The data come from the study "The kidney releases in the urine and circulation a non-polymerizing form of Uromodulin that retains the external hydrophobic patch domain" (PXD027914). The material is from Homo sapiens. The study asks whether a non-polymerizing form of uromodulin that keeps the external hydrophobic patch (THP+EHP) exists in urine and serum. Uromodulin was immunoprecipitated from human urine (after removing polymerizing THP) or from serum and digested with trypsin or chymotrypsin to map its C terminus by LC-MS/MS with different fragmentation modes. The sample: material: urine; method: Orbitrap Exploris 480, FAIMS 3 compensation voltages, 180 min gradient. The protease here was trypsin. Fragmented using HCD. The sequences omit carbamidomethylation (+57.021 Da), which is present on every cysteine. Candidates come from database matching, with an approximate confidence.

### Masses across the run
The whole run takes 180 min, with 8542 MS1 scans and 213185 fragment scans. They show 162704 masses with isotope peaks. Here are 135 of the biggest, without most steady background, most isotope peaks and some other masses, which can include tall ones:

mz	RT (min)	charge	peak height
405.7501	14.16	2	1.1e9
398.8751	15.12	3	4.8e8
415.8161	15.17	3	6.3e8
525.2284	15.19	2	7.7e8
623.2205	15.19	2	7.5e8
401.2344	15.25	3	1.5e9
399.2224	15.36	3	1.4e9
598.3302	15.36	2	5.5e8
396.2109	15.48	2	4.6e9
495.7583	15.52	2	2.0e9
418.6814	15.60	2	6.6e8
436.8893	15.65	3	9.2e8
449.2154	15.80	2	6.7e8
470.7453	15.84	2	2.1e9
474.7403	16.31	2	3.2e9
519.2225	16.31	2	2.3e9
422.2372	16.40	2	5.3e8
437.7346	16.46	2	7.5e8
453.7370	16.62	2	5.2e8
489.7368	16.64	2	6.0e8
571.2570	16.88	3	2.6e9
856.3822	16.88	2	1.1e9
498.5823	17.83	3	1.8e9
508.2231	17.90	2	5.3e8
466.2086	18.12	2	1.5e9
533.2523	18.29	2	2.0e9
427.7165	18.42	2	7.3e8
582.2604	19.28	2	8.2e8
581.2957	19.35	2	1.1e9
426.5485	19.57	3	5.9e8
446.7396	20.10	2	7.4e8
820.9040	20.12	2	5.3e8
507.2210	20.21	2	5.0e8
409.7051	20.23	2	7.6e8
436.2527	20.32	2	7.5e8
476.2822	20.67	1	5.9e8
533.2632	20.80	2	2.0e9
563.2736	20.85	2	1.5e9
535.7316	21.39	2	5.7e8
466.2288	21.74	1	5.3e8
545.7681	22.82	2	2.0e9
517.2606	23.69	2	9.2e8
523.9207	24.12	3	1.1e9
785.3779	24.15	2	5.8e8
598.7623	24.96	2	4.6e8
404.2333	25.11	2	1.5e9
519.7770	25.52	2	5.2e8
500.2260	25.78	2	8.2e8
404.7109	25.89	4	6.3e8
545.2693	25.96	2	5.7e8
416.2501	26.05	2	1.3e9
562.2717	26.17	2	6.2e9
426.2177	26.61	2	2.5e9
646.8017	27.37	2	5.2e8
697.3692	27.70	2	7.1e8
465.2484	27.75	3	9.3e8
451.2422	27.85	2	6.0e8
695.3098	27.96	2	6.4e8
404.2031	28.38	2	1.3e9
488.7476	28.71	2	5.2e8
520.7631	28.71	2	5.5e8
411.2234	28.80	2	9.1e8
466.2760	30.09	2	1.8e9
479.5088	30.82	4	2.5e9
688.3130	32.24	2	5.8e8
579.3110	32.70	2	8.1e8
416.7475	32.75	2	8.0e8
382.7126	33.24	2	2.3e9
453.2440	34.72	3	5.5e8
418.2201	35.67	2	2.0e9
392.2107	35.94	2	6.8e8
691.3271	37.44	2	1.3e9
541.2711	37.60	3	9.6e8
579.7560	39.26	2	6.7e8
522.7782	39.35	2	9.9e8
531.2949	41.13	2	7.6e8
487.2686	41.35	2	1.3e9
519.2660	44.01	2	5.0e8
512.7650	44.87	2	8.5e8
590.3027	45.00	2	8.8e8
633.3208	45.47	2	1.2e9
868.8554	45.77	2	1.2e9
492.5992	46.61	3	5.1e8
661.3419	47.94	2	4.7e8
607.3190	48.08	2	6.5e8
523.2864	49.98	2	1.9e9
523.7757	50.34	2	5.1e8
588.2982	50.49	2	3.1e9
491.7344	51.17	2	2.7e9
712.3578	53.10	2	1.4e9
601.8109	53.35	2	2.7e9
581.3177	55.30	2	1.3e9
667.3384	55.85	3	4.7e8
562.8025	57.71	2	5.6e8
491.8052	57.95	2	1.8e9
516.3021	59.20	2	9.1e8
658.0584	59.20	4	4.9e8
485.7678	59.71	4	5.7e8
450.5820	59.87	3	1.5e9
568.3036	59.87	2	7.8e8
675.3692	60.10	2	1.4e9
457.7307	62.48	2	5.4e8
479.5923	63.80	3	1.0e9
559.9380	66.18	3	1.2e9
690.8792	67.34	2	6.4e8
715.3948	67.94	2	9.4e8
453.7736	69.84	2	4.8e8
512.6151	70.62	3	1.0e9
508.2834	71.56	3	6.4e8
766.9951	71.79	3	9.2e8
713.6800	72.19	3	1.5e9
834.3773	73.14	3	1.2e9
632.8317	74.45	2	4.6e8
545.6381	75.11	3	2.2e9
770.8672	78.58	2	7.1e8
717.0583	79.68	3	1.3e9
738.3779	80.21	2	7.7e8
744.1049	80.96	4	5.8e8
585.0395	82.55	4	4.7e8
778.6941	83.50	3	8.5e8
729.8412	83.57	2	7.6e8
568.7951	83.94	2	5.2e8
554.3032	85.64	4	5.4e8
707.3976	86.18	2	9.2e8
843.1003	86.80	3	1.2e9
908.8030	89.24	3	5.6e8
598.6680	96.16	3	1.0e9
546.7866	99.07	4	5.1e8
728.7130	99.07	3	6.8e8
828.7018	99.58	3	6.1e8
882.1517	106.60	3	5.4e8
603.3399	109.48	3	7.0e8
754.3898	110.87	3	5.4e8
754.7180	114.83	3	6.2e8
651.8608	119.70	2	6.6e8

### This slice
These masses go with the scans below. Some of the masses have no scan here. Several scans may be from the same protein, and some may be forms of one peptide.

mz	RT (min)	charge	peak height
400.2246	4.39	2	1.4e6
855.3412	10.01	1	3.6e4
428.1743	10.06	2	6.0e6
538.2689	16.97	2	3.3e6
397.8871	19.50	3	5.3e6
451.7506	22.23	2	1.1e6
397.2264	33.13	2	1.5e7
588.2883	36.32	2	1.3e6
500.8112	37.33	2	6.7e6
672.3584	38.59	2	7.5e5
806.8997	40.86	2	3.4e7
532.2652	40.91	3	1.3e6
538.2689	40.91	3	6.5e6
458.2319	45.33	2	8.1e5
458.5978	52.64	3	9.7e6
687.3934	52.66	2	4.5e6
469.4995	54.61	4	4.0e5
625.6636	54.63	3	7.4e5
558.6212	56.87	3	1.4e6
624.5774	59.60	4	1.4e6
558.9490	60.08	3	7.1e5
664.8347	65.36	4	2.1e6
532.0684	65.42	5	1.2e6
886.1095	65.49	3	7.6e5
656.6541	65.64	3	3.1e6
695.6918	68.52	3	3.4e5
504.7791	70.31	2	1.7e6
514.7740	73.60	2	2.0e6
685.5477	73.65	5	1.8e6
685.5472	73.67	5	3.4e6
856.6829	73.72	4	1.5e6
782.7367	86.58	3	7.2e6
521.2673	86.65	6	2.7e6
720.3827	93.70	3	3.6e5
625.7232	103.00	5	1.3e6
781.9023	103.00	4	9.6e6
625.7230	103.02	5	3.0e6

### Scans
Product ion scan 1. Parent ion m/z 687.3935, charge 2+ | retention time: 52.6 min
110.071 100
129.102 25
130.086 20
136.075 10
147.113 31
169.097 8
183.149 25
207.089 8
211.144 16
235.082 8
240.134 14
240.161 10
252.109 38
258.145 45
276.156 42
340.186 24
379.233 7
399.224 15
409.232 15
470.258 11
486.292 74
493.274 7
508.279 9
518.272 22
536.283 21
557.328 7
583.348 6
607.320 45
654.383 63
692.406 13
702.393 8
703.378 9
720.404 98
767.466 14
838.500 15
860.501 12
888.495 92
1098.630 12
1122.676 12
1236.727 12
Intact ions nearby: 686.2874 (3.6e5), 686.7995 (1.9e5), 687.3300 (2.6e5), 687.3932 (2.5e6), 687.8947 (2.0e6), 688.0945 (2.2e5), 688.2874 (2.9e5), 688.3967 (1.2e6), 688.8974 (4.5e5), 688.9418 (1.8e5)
Call: LSVSGPHPLPIEK, probability 90%
Peak assignments:
* 110.071 = immonium H
* 129.102 = y1-H2O+
* 130.086 = y1-NH3+
* 147.113 = y1+
* 183.149 = internal-PL-CO
* 211.144 = internal-PL
* 258.145 = y2-H2O+
* 276.156 = y2+
* 340.186 = internal-PIE
* 486.292 = y4+
* 493.274 = b10++
* 860.501 = a9+
* 888.495 = b9+
* 1098.630 = b11+

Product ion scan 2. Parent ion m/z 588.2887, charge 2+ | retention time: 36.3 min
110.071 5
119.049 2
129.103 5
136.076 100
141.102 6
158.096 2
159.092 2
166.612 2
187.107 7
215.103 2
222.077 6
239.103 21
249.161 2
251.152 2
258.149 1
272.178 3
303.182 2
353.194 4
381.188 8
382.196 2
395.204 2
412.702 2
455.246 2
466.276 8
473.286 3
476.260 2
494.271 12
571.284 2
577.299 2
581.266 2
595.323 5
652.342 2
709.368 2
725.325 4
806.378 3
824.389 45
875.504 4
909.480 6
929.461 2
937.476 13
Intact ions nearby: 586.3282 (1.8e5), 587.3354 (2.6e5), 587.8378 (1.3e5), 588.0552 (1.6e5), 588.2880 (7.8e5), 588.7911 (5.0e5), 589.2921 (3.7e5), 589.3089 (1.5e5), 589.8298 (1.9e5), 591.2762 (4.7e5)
Call: VGSHITGGDIYG, probability 99%
Peak assignments:
* 110.071 = immonium H
* 129.103 = a2+
* 136.076 = immonium Y
* 239.103 = y2+
* 251.152 = internal-HI
* 353.194 = a4+
* 381.188 = b4+
* 395.204 = internal-GSHI
* 412.702 = b9++
* 466.276 = a5+
* 476.260 = b5-H2O+
* 494.271 = b5+
* 577.299 = b6-H2O+
* 581.266 = y6+
* 595.323 = b6+
* 652.342 = b7+
* 709.368 = b8+
* 806.378 = b9-H2O+
* 824.389 = b9+
* 909.480 = a10+
* 937.476 = b10+

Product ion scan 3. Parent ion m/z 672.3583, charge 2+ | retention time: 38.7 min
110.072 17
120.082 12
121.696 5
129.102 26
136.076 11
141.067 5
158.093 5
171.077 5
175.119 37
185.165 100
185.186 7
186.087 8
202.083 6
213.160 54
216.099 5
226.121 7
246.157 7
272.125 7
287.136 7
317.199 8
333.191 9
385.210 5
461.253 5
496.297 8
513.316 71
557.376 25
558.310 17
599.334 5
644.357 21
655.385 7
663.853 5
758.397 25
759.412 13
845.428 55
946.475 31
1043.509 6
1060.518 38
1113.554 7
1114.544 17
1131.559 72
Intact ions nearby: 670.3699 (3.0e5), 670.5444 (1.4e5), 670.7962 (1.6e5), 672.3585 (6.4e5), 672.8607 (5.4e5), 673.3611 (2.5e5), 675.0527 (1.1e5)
Call: LVANTSNMPVAAR, probability 99%
Peak assignments:
* 158.093 = y1-NH3+
* 175.119 = y1+
* 185.165 = a2+
* 186.087 = internal-AN
* 202.083 = internal-SN
* 213.160 = b2+
* 216.099 = internal-NT
* 246.157 = y2+
* 287.136 = internal-ANT
* 317.199 = y3+
* 513.316 = y5+
* 644.357 = y6+
* 663.853 = precursor-NH3++
* 758.397 = y7+
* 845.428 = y8+
* 946.475 = y9+
* 1043.509 = y10-NH3+
* 1060.518 = y10+
* 1113.554 = y11-H2O+
* 1114.544 = y11-NH3+
* 1131.559 = y11+

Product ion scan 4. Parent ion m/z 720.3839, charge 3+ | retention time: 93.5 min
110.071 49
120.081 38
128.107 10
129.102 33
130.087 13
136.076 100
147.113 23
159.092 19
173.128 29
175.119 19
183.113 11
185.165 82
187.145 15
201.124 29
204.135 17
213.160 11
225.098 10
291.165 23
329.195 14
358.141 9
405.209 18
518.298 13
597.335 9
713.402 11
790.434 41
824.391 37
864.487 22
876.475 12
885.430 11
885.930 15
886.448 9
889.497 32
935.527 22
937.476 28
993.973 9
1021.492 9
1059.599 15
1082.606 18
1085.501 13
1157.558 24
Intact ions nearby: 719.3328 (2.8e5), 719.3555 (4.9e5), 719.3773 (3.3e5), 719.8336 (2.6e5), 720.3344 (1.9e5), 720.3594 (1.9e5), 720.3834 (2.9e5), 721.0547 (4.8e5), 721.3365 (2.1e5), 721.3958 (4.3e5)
Call: VGSHITGGDIYGIVSENSLIK, probability 90%
Peak assignments:
* 110.071 = immonium H
* 129.102 = a2+
* 130.087 = y1-NH3+
* 136.076 = immonium Y
* 147.113 = y1+
* 173.128 = internal-SL-CO
* 183.113 = internal-SL-H2O
* 185.165 = internal-IV-CO
* 187.145 = y3++
* 201.124 = internal-SL
* 213.160 = internal-IV
* 225.098 = internal-SH
* 790.434 = y7+
* 824.391 = b9+
* 885.430 = b18-NH3++
* 885.930 = b18-NH3++ isotope
* 889.497 = y8+
* 937.476 = b10+
* 1059.599 = y10+
* 1157.558 = b12+

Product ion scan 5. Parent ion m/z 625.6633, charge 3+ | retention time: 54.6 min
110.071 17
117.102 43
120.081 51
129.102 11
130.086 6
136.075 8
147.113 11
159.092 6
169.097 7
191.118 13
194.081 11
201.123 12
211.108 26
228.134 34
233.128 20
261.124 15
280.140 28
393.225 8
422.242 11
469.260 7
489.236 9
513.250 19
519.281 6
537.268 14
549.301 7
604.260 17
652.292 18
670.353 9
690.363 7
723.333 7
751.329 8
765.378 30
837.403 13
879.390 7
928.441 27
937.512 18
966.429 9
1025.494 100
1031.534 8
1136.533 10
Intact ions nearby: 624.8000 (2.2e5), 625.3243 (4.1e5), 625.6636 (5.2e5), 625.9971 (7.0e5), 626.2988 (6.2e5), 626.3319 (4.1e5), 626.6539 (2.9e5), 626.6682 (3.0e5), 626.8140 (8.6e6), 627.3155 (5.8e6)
Call: AAHLPAEFTPAVHASLDK, probability 90%
Peak assignments:
* 110.071 = immonium H
* 120.081 = immonium F
* 129.102 = y1-H2O+
* 130.086 = y1-NH3+
* 147.113 = y1+
* 280.140 = b3+
* 393.225 = b4+
* 469.260 = y9++
* 670.353 = y6+
* 690.363 = b7+
* 937.512 = y9+

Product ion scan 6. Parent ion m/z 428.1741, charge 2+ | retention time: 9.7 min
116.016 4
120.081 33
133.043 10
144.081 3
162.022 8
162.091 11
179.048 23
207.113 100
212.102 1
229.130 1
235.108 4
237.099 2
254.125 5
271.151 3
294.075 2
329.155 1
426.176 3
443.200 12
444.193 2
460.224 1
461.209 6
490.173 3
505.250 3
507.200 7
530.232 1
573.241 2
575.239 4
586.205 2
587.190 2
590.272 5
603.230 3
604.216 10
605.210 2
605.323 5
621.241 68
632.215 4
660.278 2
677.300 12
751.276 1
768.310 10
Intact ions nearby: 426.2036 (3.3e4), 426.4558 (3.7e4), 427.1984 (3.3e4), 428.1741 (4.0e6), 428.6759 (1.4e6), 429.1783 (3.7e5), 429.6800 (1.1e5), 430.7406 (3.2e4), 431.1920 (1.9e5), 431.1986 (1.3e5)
Call: SFNRGDC, probability 99%
Peak assignments:
* 120.081 = immonium F
* 133.043 = immonium C(cam)
* 179.048 = y1+
* 207.113 = a2+
* 235.108 = b2+
* 271.151 = internal-NR
* 294.075 = y2+
* 329.155 = internal-RGD
* 443.200 = internal-NRGD
* 490.173 = y4-NH3+
* 505.250 = b4+
* 507.200 = y4+
* 603.230 = y5-H2O+
* 604.216 = y5-NH3+
* 621.241 = y5+
* 660.278 = b6-NH3+
* 677.300 = b6+
* 751.276 = y6-NH3+
* 768.310 = y6+

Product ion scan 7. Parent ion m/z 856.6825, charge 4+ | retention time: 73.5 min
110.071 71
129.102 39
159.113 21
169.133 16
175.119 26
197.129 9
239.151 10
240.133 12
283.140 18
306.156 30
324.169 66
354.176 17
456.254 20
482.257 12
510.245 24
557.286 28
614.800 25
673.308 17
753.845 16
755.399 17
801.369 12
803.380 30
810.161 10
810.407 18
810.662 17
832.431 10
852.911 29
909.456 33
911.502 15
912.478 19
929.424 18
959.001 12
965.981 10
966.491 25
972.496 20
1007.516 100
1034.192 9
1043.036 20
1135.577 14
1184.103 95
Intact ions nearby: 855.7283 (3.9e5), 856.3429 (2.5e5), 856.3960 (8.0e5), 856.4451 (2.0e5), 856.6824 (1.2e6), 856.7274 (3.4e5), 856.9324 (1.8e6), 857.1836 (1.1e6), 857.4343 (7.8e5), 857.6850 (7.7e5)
Call: SVHWYQQKPGQAPVLVVYDDSDRPSGIPER, probability 99%
Peak assignments:
* 110.071 = immonium H
* 159.113 = a2+
* 169.133 = internal-PV-CO
* 175.119 = y1+
* 197.129 = internal-PV
* 283.140 = internal-PGQ
* 306.156 = b3-H2O+
* 324.169 = b3+
* 354.176 = internal-PGQA
* 456.254 = y8++
* 510.245 = b4+
* 557.286 = y10++
* 614.800 = y11++
* 673.308 = b5+
* 753.845 = y13++
* 755.399 = y7+
* 801.369 = b6+
* 803.380 = y14++
* 810.161 = y28++++
* 810.407 = y28++++ isotope
* 810.662 = y28++++ 2nd isotope
* 832.431 = y23+++
* 852.911 = y15++
* 909.456 = y16++
* 911.502 = y8+
* 929.424 = b7+
* 959.001 = y17++
* 1007.516 = y18++
* 1034.192 = y27+++
* 1043.036 = y19++
* 1135.577 = y21++
* 1184.103 = y22++

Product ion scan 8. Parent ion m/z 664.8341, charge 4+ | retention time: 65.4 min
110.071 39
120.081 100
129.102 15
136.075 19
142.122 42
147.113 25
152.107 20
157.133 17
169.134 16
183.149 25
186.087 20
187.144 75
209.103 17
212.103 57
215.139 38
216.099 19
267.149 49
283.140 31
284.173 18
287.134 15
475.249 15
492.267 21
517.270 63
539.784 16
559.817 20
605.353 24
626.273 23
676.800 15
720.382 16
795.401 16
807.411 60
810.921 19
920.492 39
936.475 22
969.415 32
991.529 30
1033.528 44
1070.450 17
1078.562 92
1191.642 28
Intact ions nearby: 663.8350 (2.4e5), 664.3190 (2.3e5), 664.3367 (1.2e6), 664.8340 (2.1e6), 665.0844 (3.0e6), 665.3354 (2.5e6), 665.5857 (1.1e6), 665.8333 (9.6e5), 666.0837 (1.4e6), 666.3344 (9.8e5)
Call: LTNAVAHVDDM(ox)PNALSALSDLHAHK, probability 90% / LTNAVAHVDDMP(ox)NALSALSDLHAHK, probability 10%
Peak assignments, taking the likeliest candidate:
* 110.071 = immonium H
* 129.102 = y1-H2O+
* 147.113 = y1+
* 186.087 = internal-NA
* 187.144 = a2+
* 209.103 = internal-AH
* 212.103 = internal-PN
* 215.139 = b2+
* 216.099 = internal-TN
* 267.149 = y2-NH3+
* 283.140 = internal-PNA
* 284.173 = y2+
* 287.134 = internal-TNA
* 475.249 = y4-NH3+
* 492.267 = y4+
* 539.784 = y10++
* 605.353 = y5+
* 720.382 = y6+
* 807.411 = y7+
* 810.921 = y15++
* 920.492 = y8+
* 991.529 = y9+
* 1078.562 = y10+
* 1191.642 = y11+

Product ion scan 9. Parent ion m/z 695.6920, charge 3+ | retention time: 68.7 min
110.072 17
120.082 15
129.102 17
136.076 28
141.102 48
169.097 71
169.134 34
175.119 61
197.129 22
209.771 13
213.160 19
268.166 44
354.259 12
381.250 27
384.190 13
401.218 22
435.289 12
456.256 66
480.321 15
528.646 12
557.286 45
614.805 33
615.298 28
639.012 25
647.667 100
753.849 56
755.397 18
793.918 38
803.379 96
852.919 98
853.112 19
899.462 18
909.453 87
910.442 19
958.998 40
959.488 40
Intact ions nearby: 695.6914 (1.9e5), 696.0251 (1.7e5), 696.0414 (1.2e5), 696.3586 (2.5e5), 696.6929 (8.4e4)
Against scan 7, this peptide measures about 1338.65 Da lighter. The peaks in common include scan 7's y8++, y10++, y11++, y13++, y14++, y15++, y16++ and y17++.
Call: APVLVVYDDSDRPSGIPER, probability 99%
Peak assignments:
* 136.076 = immonium Y
* 141.102 = a2+
* 169.097 = b2+
* 169.134 = internal-PV-CO
* 175.119 = y1+
* 197.129 = internal-PV
* 213.160 = internal-VL
* 268.166 = b3+
* 381.250 = b4+
* 384.190 = y3-NH3+
* 401.218 = y3+
* 456.256 = y8++
* 480.321 = b5+
* 557.286 = y10++
* 614.805 = y11++
* 753.849 = y13++
* 755.397 = y7+
* 803.379 = y14++
* 852.919 = y15++
* 909.453 = y16++
* 958.998 = y17++

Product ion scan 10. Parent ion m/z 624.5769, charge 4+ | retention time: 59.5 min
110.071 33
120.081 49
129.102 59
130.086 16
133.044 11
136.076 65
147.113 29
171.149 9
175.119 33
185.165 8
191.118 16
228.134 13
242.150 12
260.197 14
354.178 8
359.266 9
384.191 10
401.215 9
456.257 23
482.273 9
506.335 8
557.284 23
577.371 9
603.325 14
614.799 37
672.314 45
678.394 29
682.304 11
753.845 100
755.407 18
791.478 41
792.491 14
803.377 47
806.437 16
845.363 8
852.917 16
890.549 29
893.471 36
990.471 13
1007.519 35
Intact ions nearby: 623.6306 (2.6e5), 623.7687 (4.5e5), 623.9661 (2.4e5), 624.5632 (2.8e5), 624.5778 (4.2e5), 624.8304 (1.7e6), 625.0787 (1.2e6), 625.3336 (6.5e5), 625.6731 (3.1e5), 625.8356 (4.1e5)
Compared with scan 9, the neutral mass is about 410.22 Da heavier. Recurring here: that scan's y3+, y7+, y8++, y10++, y11++, y13++, y14++ and y15++. Moved by the same mass: that scan's b3+ to 678.394 (b7+ here), b4+ to 791.478 (b8+ here), b5+ to 890.549 (b9+ here).
Call: KPGQAPVLVVYDDSDRPSGIPER, probability 99%
Peak assignments:
* 136.076 = immonium Y
* 175.119 = y1+
* 354.178 = internal-PGQA
* 384.191 = y3-NH3+
* 401.215 = y3+
* 456.257 = y8++
* 482.273 = b5+
* 557.284 = y10++
* 614.799 = y11++
* 672.314 = y12++
* 678.394 = b7+
* 753.845 = y13++
* 755.407 = y7+
* 791.478 = b8+
* 803.377 = y14++
* 852.917 = y15++
* 890.549 = b9+
* 1007.519 = y18++

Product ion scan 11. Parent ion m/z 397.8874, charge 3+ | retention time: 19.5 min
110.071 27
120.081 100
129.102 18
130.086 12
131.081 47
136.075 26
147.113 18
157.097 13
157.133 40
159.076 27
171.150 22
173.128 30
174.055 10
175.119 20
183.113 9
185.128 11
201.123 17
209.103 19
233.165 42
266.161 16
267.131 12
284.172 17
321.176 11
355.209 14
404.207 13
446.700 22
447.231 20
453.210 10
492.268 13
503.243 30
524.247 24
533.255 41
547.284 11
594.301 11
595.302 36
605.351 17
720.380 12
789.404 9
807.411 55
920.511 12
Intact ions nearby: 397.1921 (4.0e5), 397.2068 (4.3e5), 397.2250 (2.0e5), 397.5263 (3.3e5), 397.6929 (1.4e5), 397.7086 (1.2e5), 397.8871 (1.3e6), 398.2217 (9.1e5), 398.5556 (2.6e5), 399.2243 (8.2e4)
Relative to scan 8, this peptide measures about 1464.67 Da lighter. Recurring here: scan 8's y1+, y2+, y4+, y5+, y6+ and y7+.
Call: LSALSDLHAHK, probability 99%
Peak assignments:
* 110.071 = immonium H
* 129.102 = y1-H2O+
* 130.086 = y1-NH3+
* 147.113 = y1+
* 173.128 = a2+
* 183.113 = b2-H2O+
* 201.123 = b2+
* 266.161 = y2-H2O+
* 284.172 = y2+
* 355.209 = y3+
* 404.207 = y7++
* 453.210 = internal-SDLH
* 492.268 = y4+
* 605.351 = y5+
* 720.380 = y6+
* 789.404 = y7-H2O+
* 807.411 = y7+

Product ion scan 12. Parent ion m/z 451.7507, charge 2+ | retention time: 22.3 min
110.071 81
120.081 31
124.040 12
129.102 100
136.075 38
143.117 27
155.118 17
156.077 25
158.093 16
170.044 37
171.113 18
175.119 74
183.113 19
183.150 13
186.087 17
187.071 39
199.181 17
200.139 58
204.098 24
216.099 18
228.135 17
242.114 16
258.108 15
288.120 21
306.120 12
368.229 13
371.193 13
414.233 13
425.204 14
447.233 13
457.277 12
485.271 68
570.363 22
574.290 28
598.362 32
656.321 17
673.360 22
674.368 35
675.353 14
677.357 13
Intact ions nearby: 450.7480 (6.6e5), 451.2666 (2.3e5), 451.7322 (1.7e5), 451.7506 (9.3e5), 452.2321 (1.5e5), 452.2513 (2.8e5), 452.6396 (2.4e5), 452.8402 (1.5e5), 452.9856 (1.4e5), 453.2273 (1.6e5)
Call: KVADALTNA, probability 98%
Peak assignments:
* 186.087 = y2-H2O+
* 187.071 = y2-NH3+
* 204.098 = y2+
* 288.120 = y3-NH3+
* 414.233 = b4+
* 457.277 = a5+
* 485.271 = b5+
* 570.363 = a6+
* 598.362 = b6+

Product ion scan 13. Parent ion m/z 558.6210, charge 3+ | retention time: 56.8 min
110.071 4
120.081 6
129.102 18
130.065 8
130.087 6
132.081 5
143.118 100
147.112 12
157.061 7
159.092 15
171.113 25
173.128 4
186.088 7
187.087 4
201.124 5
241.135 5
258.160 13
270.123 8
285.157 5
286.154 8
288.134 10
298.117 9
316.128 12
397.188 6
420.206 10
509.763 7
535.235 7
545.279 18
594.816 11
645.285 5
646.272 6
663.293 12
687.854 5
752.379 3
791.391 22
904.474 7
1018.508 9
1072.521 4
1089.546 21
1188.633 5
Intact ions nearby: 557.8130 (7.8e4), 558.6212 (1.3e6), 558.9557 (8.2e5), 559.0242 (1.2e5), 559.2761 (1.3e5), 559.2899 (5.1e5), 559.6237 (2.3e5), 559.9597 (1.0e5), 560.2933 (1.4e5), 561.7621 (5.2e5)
Call: GLEWVANIKQDGSEK, probability 99%
Peak assignments:
* 129.102 = y1-H2O+
* 130.087 = y1-NH3+
* 143.118 = a2+
* 147.112 = y1+
* 159.092 = immonium W
* 171.113 = b2+
* 186.088 = internal-AN
* 258.160 = internal-WV-CO
* 285.157 = internal-VAN
* 286.154 = internal-WV
* 288.134 = internal-EW-CO
* 298.117 = internal-EW-H2O
* 316.128 = internal-EW
* 420.206 = y4+
* 509.763 = y9++
* 535.235 = y5+
* 545.279 = y10++
* 594.816 = y11++
* 645.285 = y6-H2O+
* 646.272 = y6-NH3+
* 663.293 = y6+
* 687.854 = y12++
* 752.379 = y13++
* 791.391 = y7+
* 904.474 = y8+
* 1018.508 = y9+
* 1072.521 = y10-NH3+
* 1089.546 = y10+
* 1188.633 = y11+

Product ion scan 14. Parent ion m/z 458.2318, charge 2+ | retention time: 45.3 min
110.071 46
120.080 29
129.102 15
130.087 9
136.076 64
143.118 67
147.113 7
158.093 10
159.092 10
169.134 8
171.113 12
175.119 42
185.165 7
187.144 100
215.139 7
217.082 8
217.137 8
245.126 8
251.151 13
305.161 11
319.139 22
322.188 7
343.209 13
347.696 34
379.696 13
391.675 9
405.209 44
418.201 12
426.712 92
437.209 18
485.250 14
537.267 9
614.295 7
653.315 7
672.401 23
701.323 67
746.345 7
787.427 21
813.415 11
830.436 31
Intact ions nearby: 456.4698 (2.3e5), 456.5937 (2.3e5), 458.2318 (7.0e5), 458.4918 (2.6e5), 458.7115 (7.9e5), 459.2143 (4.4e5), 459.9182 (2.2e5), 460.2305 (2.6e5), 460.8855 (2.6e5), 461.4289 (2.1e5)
Call: TLSEYFR, probability 99%
Peak assignments:
* 120.080 = immonium F
* 136.076 = immonium Y
* 158.093 = y1-NH3+
* 175.119 = y1+
* 187.144 = a2+
* 215.139 = b2+
* 305.161 = y2-NH3+
* 322.188 = y2+
* 485.250 = y3+
* 614.295 = y4+
* 701.323 = y5+

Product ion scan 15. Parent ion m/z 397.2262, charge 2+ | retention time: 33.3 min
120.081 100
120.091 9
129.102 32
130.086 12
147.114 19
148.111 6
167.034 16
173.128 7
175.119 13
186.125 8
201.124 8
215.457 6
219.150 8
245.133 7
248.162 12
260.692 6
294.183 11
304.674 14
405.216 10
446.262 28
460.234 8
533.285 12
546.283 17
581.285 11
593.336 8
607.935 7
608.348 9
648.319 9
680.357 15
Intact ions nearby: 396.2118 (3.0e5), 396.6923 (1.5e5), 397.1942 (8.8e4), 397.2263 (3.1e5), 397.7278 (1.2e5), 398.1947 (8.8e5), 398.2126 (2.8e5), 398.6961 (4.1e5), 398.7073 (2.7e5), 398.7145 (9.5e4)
Call: LSFPTTK, probability 98%
Peak assignments:
* 120.081 = immonium F
* 129.102 = y1-H2O+
* 130.086 = y1-NH3+
* 147.114 = y1+
* 173.128 = a2+
* 201.124 = b2+
* 248.162 = y2+
* 446.262 = y4+
* 593.336 = y5+
* 680.357 = y6+

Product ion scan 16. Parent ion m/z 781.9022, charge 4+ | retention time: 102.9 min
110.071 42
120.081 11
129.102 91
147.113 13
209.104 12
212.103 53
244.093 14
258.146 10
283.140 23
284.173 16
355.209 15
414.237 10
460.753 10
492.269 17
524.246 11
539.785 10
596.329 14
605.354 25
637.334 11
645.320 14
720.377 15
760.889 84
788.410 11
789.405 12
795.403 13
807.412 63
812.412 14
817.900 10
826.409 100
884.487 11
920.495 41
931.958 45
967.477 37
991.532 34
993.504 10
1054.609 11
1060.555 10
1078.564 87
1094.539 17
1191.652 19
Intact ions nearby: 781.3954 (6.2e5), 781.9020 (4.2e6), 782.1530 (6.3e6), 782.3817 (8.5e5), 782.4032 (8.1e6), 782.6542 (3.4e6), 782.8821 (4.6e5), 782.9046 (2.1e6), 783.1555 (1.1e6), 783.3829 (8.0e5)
Compared with scan 11, the neutral mass is about 1932.94 Da heavier. The peaks in common include scan 11's y1+, y2+, y3+, y4+, y5+, y6+ and y7+.
Call: KVADALTNAVAHVDDMPNALSALSDLHAHK, probability 99%
Peak assignments:
* 110.071 = immonium H
* 129.102 = y1-H2O+
* 147.113 = y1+
* 209.104 = internal-AH
* 212.103 = internal-PN
* 283.140 = internal-PNA
* 284.173 = y2+
* 355.209 = y3+
* 414.237 = b4+
* 460.753 = y8++
* 492.269 = y4+
* 539.785 = y10++
* 596.329 = b12++
* 605.354 = y5+
* 645.320 = b19+++
* 720.377 = y6+
* 760.889 = b15++
* 789.405 = y7-H2O+
* 807.412 = y7+
* 817.900 = b16-NH3++
* 826.409 = b16++
* 884.487 = b9+
* 920.495 = y8+
* 931.958 = b18++
* 967.477 = b19++
* 991.532 = y9+
* 993.504 = b29+++
* 1060.555 = y10-H2O+
* 1078.564 = y10+
* 1094.539 = b22-NH3++
* 1191.652 = b12+

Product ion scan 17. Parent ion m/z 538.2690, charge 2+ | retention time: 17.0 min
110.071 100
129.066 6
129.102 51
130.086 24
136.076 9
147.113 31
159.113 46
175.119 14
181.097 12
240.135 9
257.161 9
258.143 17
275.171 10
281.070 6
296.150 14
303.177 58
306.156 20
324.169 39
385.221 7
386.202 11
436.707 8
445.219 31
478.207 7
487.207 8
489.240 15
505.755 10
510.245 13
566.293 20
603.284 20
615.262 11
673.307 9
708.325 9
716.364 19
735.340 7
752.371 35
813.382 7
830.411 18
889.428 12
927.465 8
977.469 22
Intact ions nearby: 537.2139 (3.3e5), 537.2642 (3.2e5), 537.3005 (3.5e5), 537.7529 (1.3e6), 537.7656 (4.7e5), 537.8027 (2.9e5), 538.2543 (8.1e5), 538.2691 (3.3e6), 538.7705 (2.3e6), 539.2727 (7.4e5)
Relative to scan 7, the neutral mass is about 2348.18 Da lighter. The peaks in common include that scan's b3+, b4+ and b5+.
Call: SVHWYQQK, probability 99%
Peak assignments:
* 110.071 = immonium H
* 129.102 = y1-H2O+
* 130.086 = y1-NH3+
* 136.076 = immonium Y
* 147.113 = y1+
* 159.113 = a2+
* 257.161 = y2-H2O+
* 258.143 = y2-NH3+
* 275.171 = y2+
* 306.156 = b3-H2O+
* 324.169 = b3+
* 385.221 = y3-H2O+
* 386.202 = y3-NH3+
* 436.707 = y6-NH3++
* 445.219 = y6++
* 478.207 = internal-WYQ
* 487.207 = internal-HWY
* 510.245 = b4+
* 566.293 = y4+
* 673.307 = b5+
* 735.340 = y5-NH3+
* 752.371 = y5+
* 889.428 = y6+

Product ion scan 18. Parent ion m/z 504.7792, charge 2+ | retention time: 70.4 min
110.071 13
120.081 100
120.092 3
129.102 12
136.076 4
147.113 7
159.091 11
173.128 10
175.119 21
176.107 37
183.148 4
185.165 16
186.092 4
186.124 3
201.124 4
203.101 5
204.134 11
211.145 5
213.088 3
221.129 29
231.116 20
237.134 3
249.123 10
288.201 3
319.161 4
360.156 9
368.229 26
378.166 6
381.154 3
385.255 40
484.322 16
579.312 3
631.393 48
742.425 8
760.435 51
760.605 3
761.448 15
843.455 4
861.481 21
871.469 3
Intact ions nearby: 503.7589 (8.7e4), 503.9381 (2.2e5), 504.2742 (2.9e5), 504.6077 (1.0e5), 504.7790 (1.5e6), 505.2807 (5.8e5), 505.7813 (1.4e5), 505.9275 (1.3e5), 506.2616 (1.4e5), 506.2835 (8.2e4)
Call: FTEFVPLR, probability 99%
Peak assignments:
* 120.081 = immonium F
* 175.119 = y1+
* 183.148 = internal-PL-CO
* 211.145 = internal-PL
* 221.129 = a2+
* 231.116 = b2-H2O+
* 249.123 = b2+
* 288.201 = y2+
* 360.156 = b3-H2O+
* 368.229 = y3-NH3+
* 378.166 = b3+
* 385.255 = y3+
* 484.322 = y4+
* 631.393 = y5+
* 742.425 = y6-H2O+
* 760.435 = y6+
* 861.481 = y7+

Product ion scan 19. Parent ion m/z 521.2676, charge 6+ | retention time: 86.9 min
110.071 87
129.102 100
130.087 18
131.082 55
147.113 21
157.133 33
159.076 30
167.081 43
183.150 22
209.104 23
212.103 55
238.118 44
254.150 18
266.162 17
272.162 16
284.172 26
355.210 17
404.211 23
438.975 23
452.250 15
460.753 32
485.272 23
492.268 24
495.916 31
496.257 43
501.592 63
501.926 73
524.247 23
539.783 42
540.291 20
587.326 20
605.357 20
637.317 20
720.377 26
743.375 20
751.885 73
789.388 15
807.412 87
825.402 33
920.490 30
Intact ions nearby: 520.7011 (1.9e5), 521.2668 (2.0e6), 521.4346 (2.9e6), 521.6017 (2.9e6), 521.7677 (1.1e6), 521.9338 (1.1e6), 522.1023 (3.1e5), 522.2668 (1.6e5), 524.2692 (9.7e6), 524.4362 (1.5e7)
Call: KVADALT(-h2o)NAVAHVDDM(ox)PNALSALSDLHAHK, probability 30% / something else, probability 70%
Peak assignments:
* 110.071 = immonium H
* 129.102 = y1-H2O+
* 130.087 = y1-NH3+
* 131.082 = internal-SA-CO
* 147.113 = y1+
* 159.076 = internal-SA
* 209.104 = internal-AH
* 212.103 = internal-PN
* 254.150 = internal-ALS-H2O
* 266.162 = y2-H2O+
* 272.162 = internal-ALS
* 284.172 = y2+
* 355.210 = y3+
* 404.211 = y7++
* 460.753 = y8++
* 485.272 = b5+
* 492.268 = y4+
* 501.592 = b15+++
* 501.926 = b15+++ isotope
* 539.783 = y10++
* 587.326 = b12++
* 605.357 = y5+
* 720.377 = y6+
* 743.375 = b15-NH3++
* 751.885 = b15++
* 807.412 = y7+
* 825.402 = b16++
* 920.490 = y8+

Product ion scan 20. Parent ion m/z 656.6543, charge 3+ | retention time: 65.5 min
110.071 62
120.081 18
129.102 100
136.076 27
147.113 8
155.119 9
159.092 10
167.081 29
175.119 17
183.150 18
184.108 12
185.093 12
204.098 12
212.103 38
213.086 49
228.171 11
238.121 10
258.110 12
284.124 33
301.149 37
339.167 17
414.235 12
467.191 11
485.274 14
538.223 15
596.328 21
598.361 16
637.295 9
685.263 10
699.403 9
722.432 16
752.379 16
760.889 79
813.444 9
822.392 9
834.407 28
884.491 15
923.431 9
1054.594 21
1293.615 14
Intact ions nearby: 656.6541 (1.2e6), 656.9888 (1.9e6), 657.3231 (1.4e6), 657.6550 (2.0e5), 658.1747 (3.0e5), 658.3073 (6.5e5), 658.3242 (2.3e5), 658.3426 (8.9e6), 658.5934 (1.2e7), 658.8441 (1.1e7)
Relative to scan 12, the neutral mass is about 1065.45 Da heavier. The peaks in common include that scan's b4+, b5+, b6+ and y2+.
Call: KVADALTNAVAHVDDM(ox)PNA, probability 99%
Peak assignments:
* 110.071 = immonium H
* 184.108 = internal-PN-CO
* 204.098 = y2+
* 212.103 = internal-PN
* 228.171 = b2+
* 258.110 = internal-ADA
* 284.124 = y3-NH3+
* 301.149 = y3+
* 414.235 = b4+
* 467.191 = internal-HVDD
* 485.274 = b5+
* 596.328 = b12++
* 598.361 = b6+
* 699.403 = b7+
* 752.379 = b15-NH3++
* 760.889 = b15++
* 813.444 = b8+
* 834.407 = b16++
* 884.491 = b9+
* 1054.594 = b11+

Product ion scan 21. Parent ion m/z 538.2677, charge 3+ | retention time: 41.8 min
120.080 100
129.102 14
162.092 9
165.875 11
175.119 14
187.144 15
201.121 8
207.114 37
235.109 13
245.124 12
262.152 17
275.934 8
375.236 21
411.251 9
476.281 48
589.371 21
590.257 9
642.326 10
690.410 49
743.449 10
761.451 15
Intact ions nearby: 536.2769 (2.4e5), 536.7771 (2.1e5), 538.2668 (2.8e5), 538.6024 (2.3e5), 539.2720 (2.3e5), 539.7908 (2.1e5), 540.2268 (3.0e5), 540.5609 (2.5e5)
Call: FSGSNSGNTATLTISR, probability 99%
Peak assignments:
* 120.080 = immonium F
* 175.119 = y1+
* 207.114 = a2+
* 235.109 = b2+
* 245.124 = y2-NH3+
* 262.152 = y2+
* 375.236 = y3+
* 476.281 = y4+
* 589.371 = y5+
* 690.410 = y6+
* 743.449 = y7-H2O+
* 761.451 = y7+

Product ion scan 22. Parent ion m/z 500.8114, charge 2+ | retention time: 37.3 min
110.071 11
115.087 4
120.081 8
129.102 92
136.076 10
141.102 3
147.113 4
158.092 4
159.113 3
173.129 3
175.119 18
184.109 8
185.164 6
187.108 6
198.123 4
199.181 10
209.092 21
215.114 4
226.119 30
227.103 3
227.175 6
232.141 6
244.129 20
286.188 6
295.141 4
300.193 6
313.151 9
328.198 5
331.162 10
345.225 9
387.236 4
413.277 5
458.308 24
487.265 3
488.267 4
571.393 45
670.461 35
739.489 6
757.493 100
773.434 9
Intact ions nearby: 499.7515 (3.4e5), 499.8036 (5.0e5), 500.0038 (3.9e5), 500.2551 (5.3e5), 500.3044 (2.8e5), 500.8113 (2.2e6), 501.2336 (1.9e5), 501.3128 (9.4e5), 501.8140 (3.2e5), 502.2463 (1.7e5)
Call: KDSLVLLGR, probability 98%
Peak assignments:
* 158.092 = y1-NH3+
* 175.119 = y1+
* 199.181 = internal-LL-CO
* 215.114 = y2-NH3+
* 226.119 = b2-H2O+
* 227.103 = b2-NH3+
* 227.175 = internal-LL
* 232.141 = y2+
* 244.129 = b2+
* 300.193 = internal-SLV
* 313.151 = b3-H2O+
* 328.198 = y3-NH3+
* 331.162 = b3+
* 345.225 = y3+
* 413.277 = internal-SLVL
* 458.308 = y4+
* 670.461 = y6+
* 739.489 = y7-H2O+
* 757.493 = y7+

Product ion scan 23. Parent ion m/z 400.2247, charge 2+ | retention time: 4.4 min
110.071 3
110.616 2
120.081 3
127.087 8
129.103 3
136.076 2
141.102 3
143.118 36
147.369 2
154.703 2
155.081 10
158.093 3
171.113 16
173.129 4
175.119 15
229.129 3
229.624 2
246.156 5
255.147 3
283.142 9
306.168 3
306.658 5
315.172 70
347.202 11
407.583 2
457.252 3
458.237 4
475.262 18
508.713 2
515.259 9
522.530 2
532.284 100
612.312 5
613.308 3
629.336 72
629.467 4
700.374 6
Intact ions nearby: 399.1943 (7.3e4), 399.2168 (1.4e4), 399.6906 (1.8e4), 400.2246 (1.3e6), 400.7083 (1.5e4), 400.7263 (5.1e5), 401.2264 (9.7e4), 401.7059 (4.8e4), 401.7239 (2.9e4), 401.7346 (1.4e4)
Call: VAPGQTAR, probability 99%
Peak assignments:
* 127.087 = internal-PG-CO
* 143.118 = a2+
* 155.081 = internal-PG
* 158.093 = y1-NH3+
* 171.113 = b2+
* 175.119 = y1+
* 229.129 = y2-NH3+
* 229.624 = y4-NH3++
* 246.156 = y2+
* 283.142 = internal-PGQ
* 306.168 = y6-H2O++
* 306.658 = y6-NH3++
* 315.172 = y6++
* 347.202 = y3+
* 457.252 = y4-H2O+
* 458.237 = y4-NH3+
* 475.262 = y4+
* 515.259 = y5-NH3+
* 532.284 = y5+
* 612.312 = y6-NH3+
* 629.336 = y6+
* 700.374 = y7+

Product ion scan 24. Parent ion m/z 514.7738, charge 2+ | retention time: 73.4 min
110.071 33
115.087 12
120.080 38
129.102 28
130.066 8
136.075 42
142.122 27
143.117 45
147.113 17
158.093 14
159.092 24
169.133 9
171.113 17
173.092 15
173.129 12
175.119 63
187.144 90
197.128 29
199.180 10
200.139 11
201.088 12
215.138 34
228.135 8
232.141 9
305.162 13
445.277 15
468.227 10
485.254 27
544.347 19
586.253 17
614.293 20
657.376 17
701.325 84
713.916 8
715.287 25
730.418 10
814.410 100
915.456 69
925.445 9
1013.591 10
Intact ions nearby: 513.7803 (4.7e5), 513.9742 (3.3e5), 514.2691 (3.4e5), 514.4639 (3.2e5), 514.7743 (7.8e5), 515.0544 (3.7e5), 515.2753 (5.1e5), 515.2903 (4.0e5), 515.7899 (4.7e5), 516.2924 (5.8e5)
Relative to scan 14, this peptide measures about 113.08 Da heavier. Recurring here: that scan's y1+, y3+, y4+ and y5+.
Call: ITLSEYFR, probability 99%
Peak assignments:
* 120.080 = immonium F
* 136.075 = immonium Y
* 158.093 = y1-NH3+
* 175.119 = y1+
* 187.144 = a2+
* 197.128 = b2-H2O+
* 215.138 = b2+
* 305.162 = y2-NH3+
* 468.227 = y3-NH3+
* 485.254 = y3+
* 614.293 = y4+
* 701.325 = y5+
* 814.410 = y6+
* 915.456 = y7+

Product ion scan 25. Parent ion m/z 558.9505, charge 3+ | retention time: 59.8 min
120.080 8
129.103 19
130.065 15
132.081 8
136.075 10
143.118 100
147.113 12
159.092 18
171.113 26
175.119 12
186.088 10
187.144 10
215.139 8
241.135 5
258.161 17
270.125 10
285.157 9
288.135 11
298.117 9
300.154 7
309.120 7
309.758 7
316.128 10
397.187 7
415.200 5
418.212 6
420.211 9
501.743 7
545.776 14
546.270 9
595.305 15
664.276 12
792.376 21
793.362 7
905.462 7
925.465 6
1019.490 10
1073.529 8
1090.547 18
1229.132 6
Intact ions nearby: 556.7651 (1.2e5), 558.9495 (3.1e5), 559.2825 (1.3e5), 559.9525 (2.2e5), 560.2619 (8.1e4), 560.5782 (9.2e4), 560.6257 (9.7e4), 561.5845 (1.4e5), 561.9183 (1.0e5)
Compared with scan 13, the neutral mass is about 0.99 Da heavier. Shared peaks include scan 13's b2+, y1+ and y4+. Shifted by that mass: that scan's y6+ to 664.276, y7+ to 792.376, y8+ to 905.462, y9+ to 1019.490, y10+ to 1090.547.
Call: GLEWVANIKQ(deam)DGSEK, probability 98%
Peak assignments:
* 129.103 = y1-H2O+
* 143.118 = a2+
* 147.113 = y1+
* 159.092 = immonium W
* 171.113 = b2+
* 186.088 = internal-AN
* 285.157 = internal-VAN
* 288.135 = internal-EW-CO
* 298.117 = internal-EW-H2O
* 300.154 = b3+
* 316.128 = internal-EW
* 397.187 = internal-EWV-H2O
* 415.200 = internal-EWV
* 420.211 = y4+
* 501.743 = y9-NH3++
* 545.776 = y10++
* 595.305 = y11++
* 664.276 = y6+
* 792.376 = y7+
* 905.462 = y8+
* 1019.490 = y9+
* 1073.529 = y10-NH3+
* 1090.547 = y10+

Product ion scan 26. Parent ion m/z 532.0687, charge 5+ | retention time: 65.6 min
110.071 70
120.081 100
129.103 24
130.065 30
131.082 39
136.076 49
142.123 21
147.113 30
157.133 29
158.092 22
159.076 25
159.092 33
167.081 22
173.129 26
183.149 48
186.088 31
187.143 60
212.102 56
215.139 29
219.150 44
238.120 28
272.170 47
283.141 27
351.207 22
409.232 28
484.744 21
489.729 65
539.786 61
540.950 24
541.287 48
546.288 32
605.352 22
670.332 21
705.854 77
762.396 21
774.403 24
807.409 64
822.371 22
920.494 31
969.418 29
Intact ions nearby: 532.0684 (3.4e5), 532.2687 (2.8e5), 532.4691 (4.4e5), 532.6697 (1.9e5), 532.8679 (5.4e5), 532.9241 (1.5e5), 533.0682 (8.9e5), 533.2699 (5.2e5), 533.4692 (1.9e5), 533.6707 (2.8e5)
Same neutral mass as scan 8, at another charge and at about the same time. The peaks in common include scan 8's b2+, y1+, y5+, y7+, y8+ and y10++.
Call: LTNAVAHVDDM(ox)PNALSALSDLHAHK, probability 85% / LTNAVAHVDDMP(ox)NALSALSDLHAHK, probability 5%
Peak assignments, taking the likeliest candidate:
* 110.071 = immonium H
* 129.103 = y1-H2O+
* 147.113 = y1+
* 187.143 = a2+
* 215.139 = b2+
* 283.141 = internal-PNA
* 539.786 = y10++
* 605.352 = y5+
* 807.409 = y7+
* 920.494 = y8+

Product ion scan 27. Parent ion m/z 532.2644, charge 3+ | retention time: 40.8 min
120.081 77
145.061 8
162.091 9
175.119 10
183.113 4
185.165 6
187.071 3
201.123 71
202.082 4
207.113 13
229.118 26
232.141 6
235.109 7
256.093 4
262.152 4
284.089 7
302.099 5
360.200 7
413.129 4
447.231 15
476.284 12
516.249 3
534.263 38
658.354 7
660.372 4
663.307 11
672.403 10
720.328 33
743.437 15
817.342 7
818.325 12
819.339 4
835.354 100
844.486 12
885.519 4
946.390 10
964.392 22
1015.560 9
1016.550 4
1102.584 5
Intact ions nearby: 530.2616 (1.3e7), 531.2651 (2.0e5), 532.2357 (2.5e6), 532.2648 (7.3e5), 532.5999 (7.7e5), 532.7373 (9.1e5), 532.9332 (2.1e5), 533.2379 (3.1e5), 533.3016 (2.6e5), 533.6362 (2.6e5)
Compared with scan 21, the neutral mass is about 18.01 Da lighter. Shared peaks include that scan's b2+, y1+, y2+ and y4+. Shifted by that mass: that scan's y6+ to 672.403, y7+ to 743.437.
Call: FSGSNSGNTAT(-h2o)LTISR, probability 85% / something else, probability 15%
Peak assignments:
* 120.081 = immonium F
* 175.119 = y1+
* 207.113 = a2+
* 235.109 = b2+
* 262.152 = y2+
* 476.284 = y4+
* 672.403 = y6+
* 743.437 = y7+
* 844.486 = y8+
* 1015.560 = y10+
* 1102.584 = y11+

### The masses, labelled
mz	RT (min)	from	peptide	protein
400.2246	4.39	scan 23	VAPGQTAR	IGLV3-21
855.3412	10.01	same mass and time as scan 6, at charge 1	SFNRGDC	-
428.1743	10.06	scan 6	SFNRGDC	-
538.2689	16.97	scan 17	SVHWYQQK	IGLV3-21
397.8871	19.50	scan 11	LSALSDLHAHK	HBA1 (or a close relative)
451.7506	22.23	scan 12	KVADALTNA	HBA1 (or a close relative)
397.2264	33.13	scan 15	LSFPTTK	HBA1 (or a close relative)
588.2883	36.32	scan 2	VGSHITGGDIYG	ATP6V1A
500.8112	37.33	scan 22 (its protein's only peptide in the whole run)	KDSLVLLGR	CIAO1 (rests on one peptide)
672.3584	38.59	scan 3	LVANTSNMPVAAR	ATP6V1A
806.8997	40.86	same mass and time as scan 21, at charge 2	FSGSNSGNTATLTISR	IGLV3-21 (or a close relative)
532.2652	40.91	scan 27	FSGSNSGNTAT(-h2o)LTISR	IGLV3-21 (or a close relative)
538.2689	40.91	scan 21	FSGSNSGNTATLTISR	IGLV3-21 (or a close relative)
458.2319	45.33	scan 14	TLSEYFR	ATP6V1A
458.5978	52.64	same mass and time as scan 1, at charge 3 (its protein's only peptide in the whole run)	LSVSGPHPLPIEK	DENND4C (rests on one peptide)
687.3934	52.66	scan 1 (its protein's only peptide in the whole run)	LSVSGPHPLPIEK	DENND4C (rests on one peptide)
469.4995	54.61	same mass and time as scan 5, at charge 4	AAHLPAEFTPAVHASLDK	HBA1 (or a close relative)
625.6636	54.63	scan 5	AAHLPAEFTPAVHASLDK	HBA1 (or a close relative)
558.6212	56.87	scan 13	GLEWVANIKQDGSEK	IGHV3-7
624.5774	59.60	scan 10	KPGQAPVLVVYDDSDRPSGIPER	IGLV3-21
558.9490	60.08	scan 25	GLEWVANIKQ(deam)DGSEK	IGHV3-7
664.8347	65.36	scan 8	LTNAVAHVDDM(ox)PNALSALSDLHAHK (site uncertain)	HBA1 (or a close relative)
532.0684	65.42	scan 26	LTNAVAHVDDM(ox)PNALSALSDLHAHK (site uncertain)	HBA1 (or a close relative)
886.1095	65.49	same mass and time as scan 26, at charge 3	LTNAVAHVDDM(ox)PNALSALSDLHAHK (site uncertain)	HBA1 (or a close relative)
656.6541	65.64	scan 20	KVADALTNAVAHVDDM(ox)PNA	HBA1 (or a close relative)
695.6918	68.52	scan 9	APVLVVYDDSDRPSGIPER	IGLV3-21
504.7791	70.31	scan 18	FTEFVPLR	ATP6V1A
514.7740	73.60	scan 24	ITLSEYFR	ATP6V1A
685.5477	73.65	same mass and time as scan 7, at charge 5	SVHWYQQKPGQAPVLVVYDDSDRPSGIPER	IGLV3-21
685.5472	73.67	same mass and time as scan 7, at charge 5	SVHWYQQKPGQAPVLVVYDDSDRPSGIPER	IGLV3-21
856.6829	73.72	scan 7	SVHWYQQKPGQAPVLVVYDDSDRPSGIPER	IGLV3-21
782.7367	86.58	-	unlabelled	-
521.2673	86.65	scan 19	KVADALT(-h2o)NAVAHVDDM(ox)PNALSALSDLHAHK (only a guess)	HBA1 (or a close relative), if the peptide is right
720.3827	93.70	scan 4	VGSHITGGDIYGIVSENSLIK	ATP6V1A
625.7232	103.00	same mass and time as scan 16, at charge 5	KVADALTNAVAHVDDMPNALSALSDLHAHK	HBA1 (or a close relative)
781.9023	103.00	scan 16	KVADALTNAVAHVDDMPNALSALSDLHAHK	HBA1 (or a close relative)
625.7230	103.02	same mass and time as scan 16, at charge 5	KVADALTNAVAHVDDMPNALSALSDLHAHK	HBA1 (or a close relative)

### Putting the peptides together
- Scans 2, 3, 4, 14, 18 and 24: 6 peptides of V-type proton ATPase catalytic subunit A (ATP6V1A, P38606). These scans cover residues 143-163, 311-323, 331-338 and 469-476 of its 617 residues.
- Scans 5, 8, 11, 12, 15, 16, 20 and 26: 7 peptides of Hemoglobin subunit alpha (HBA1, P69905). These scans cover residues 35-41, 62-91 and 111-128 of its 142 residues. Scan 19 may belong here too.
- Scans 7, 9, 10, 17, 21, 23 and 27: 6 peptides of Immunoglobulin lambda variable 3-21 (IGLV3-21, P80748). These scans cover residues 31-38 and 50-95 of its 117 residues. 1 of the peptides could also come from a close relative.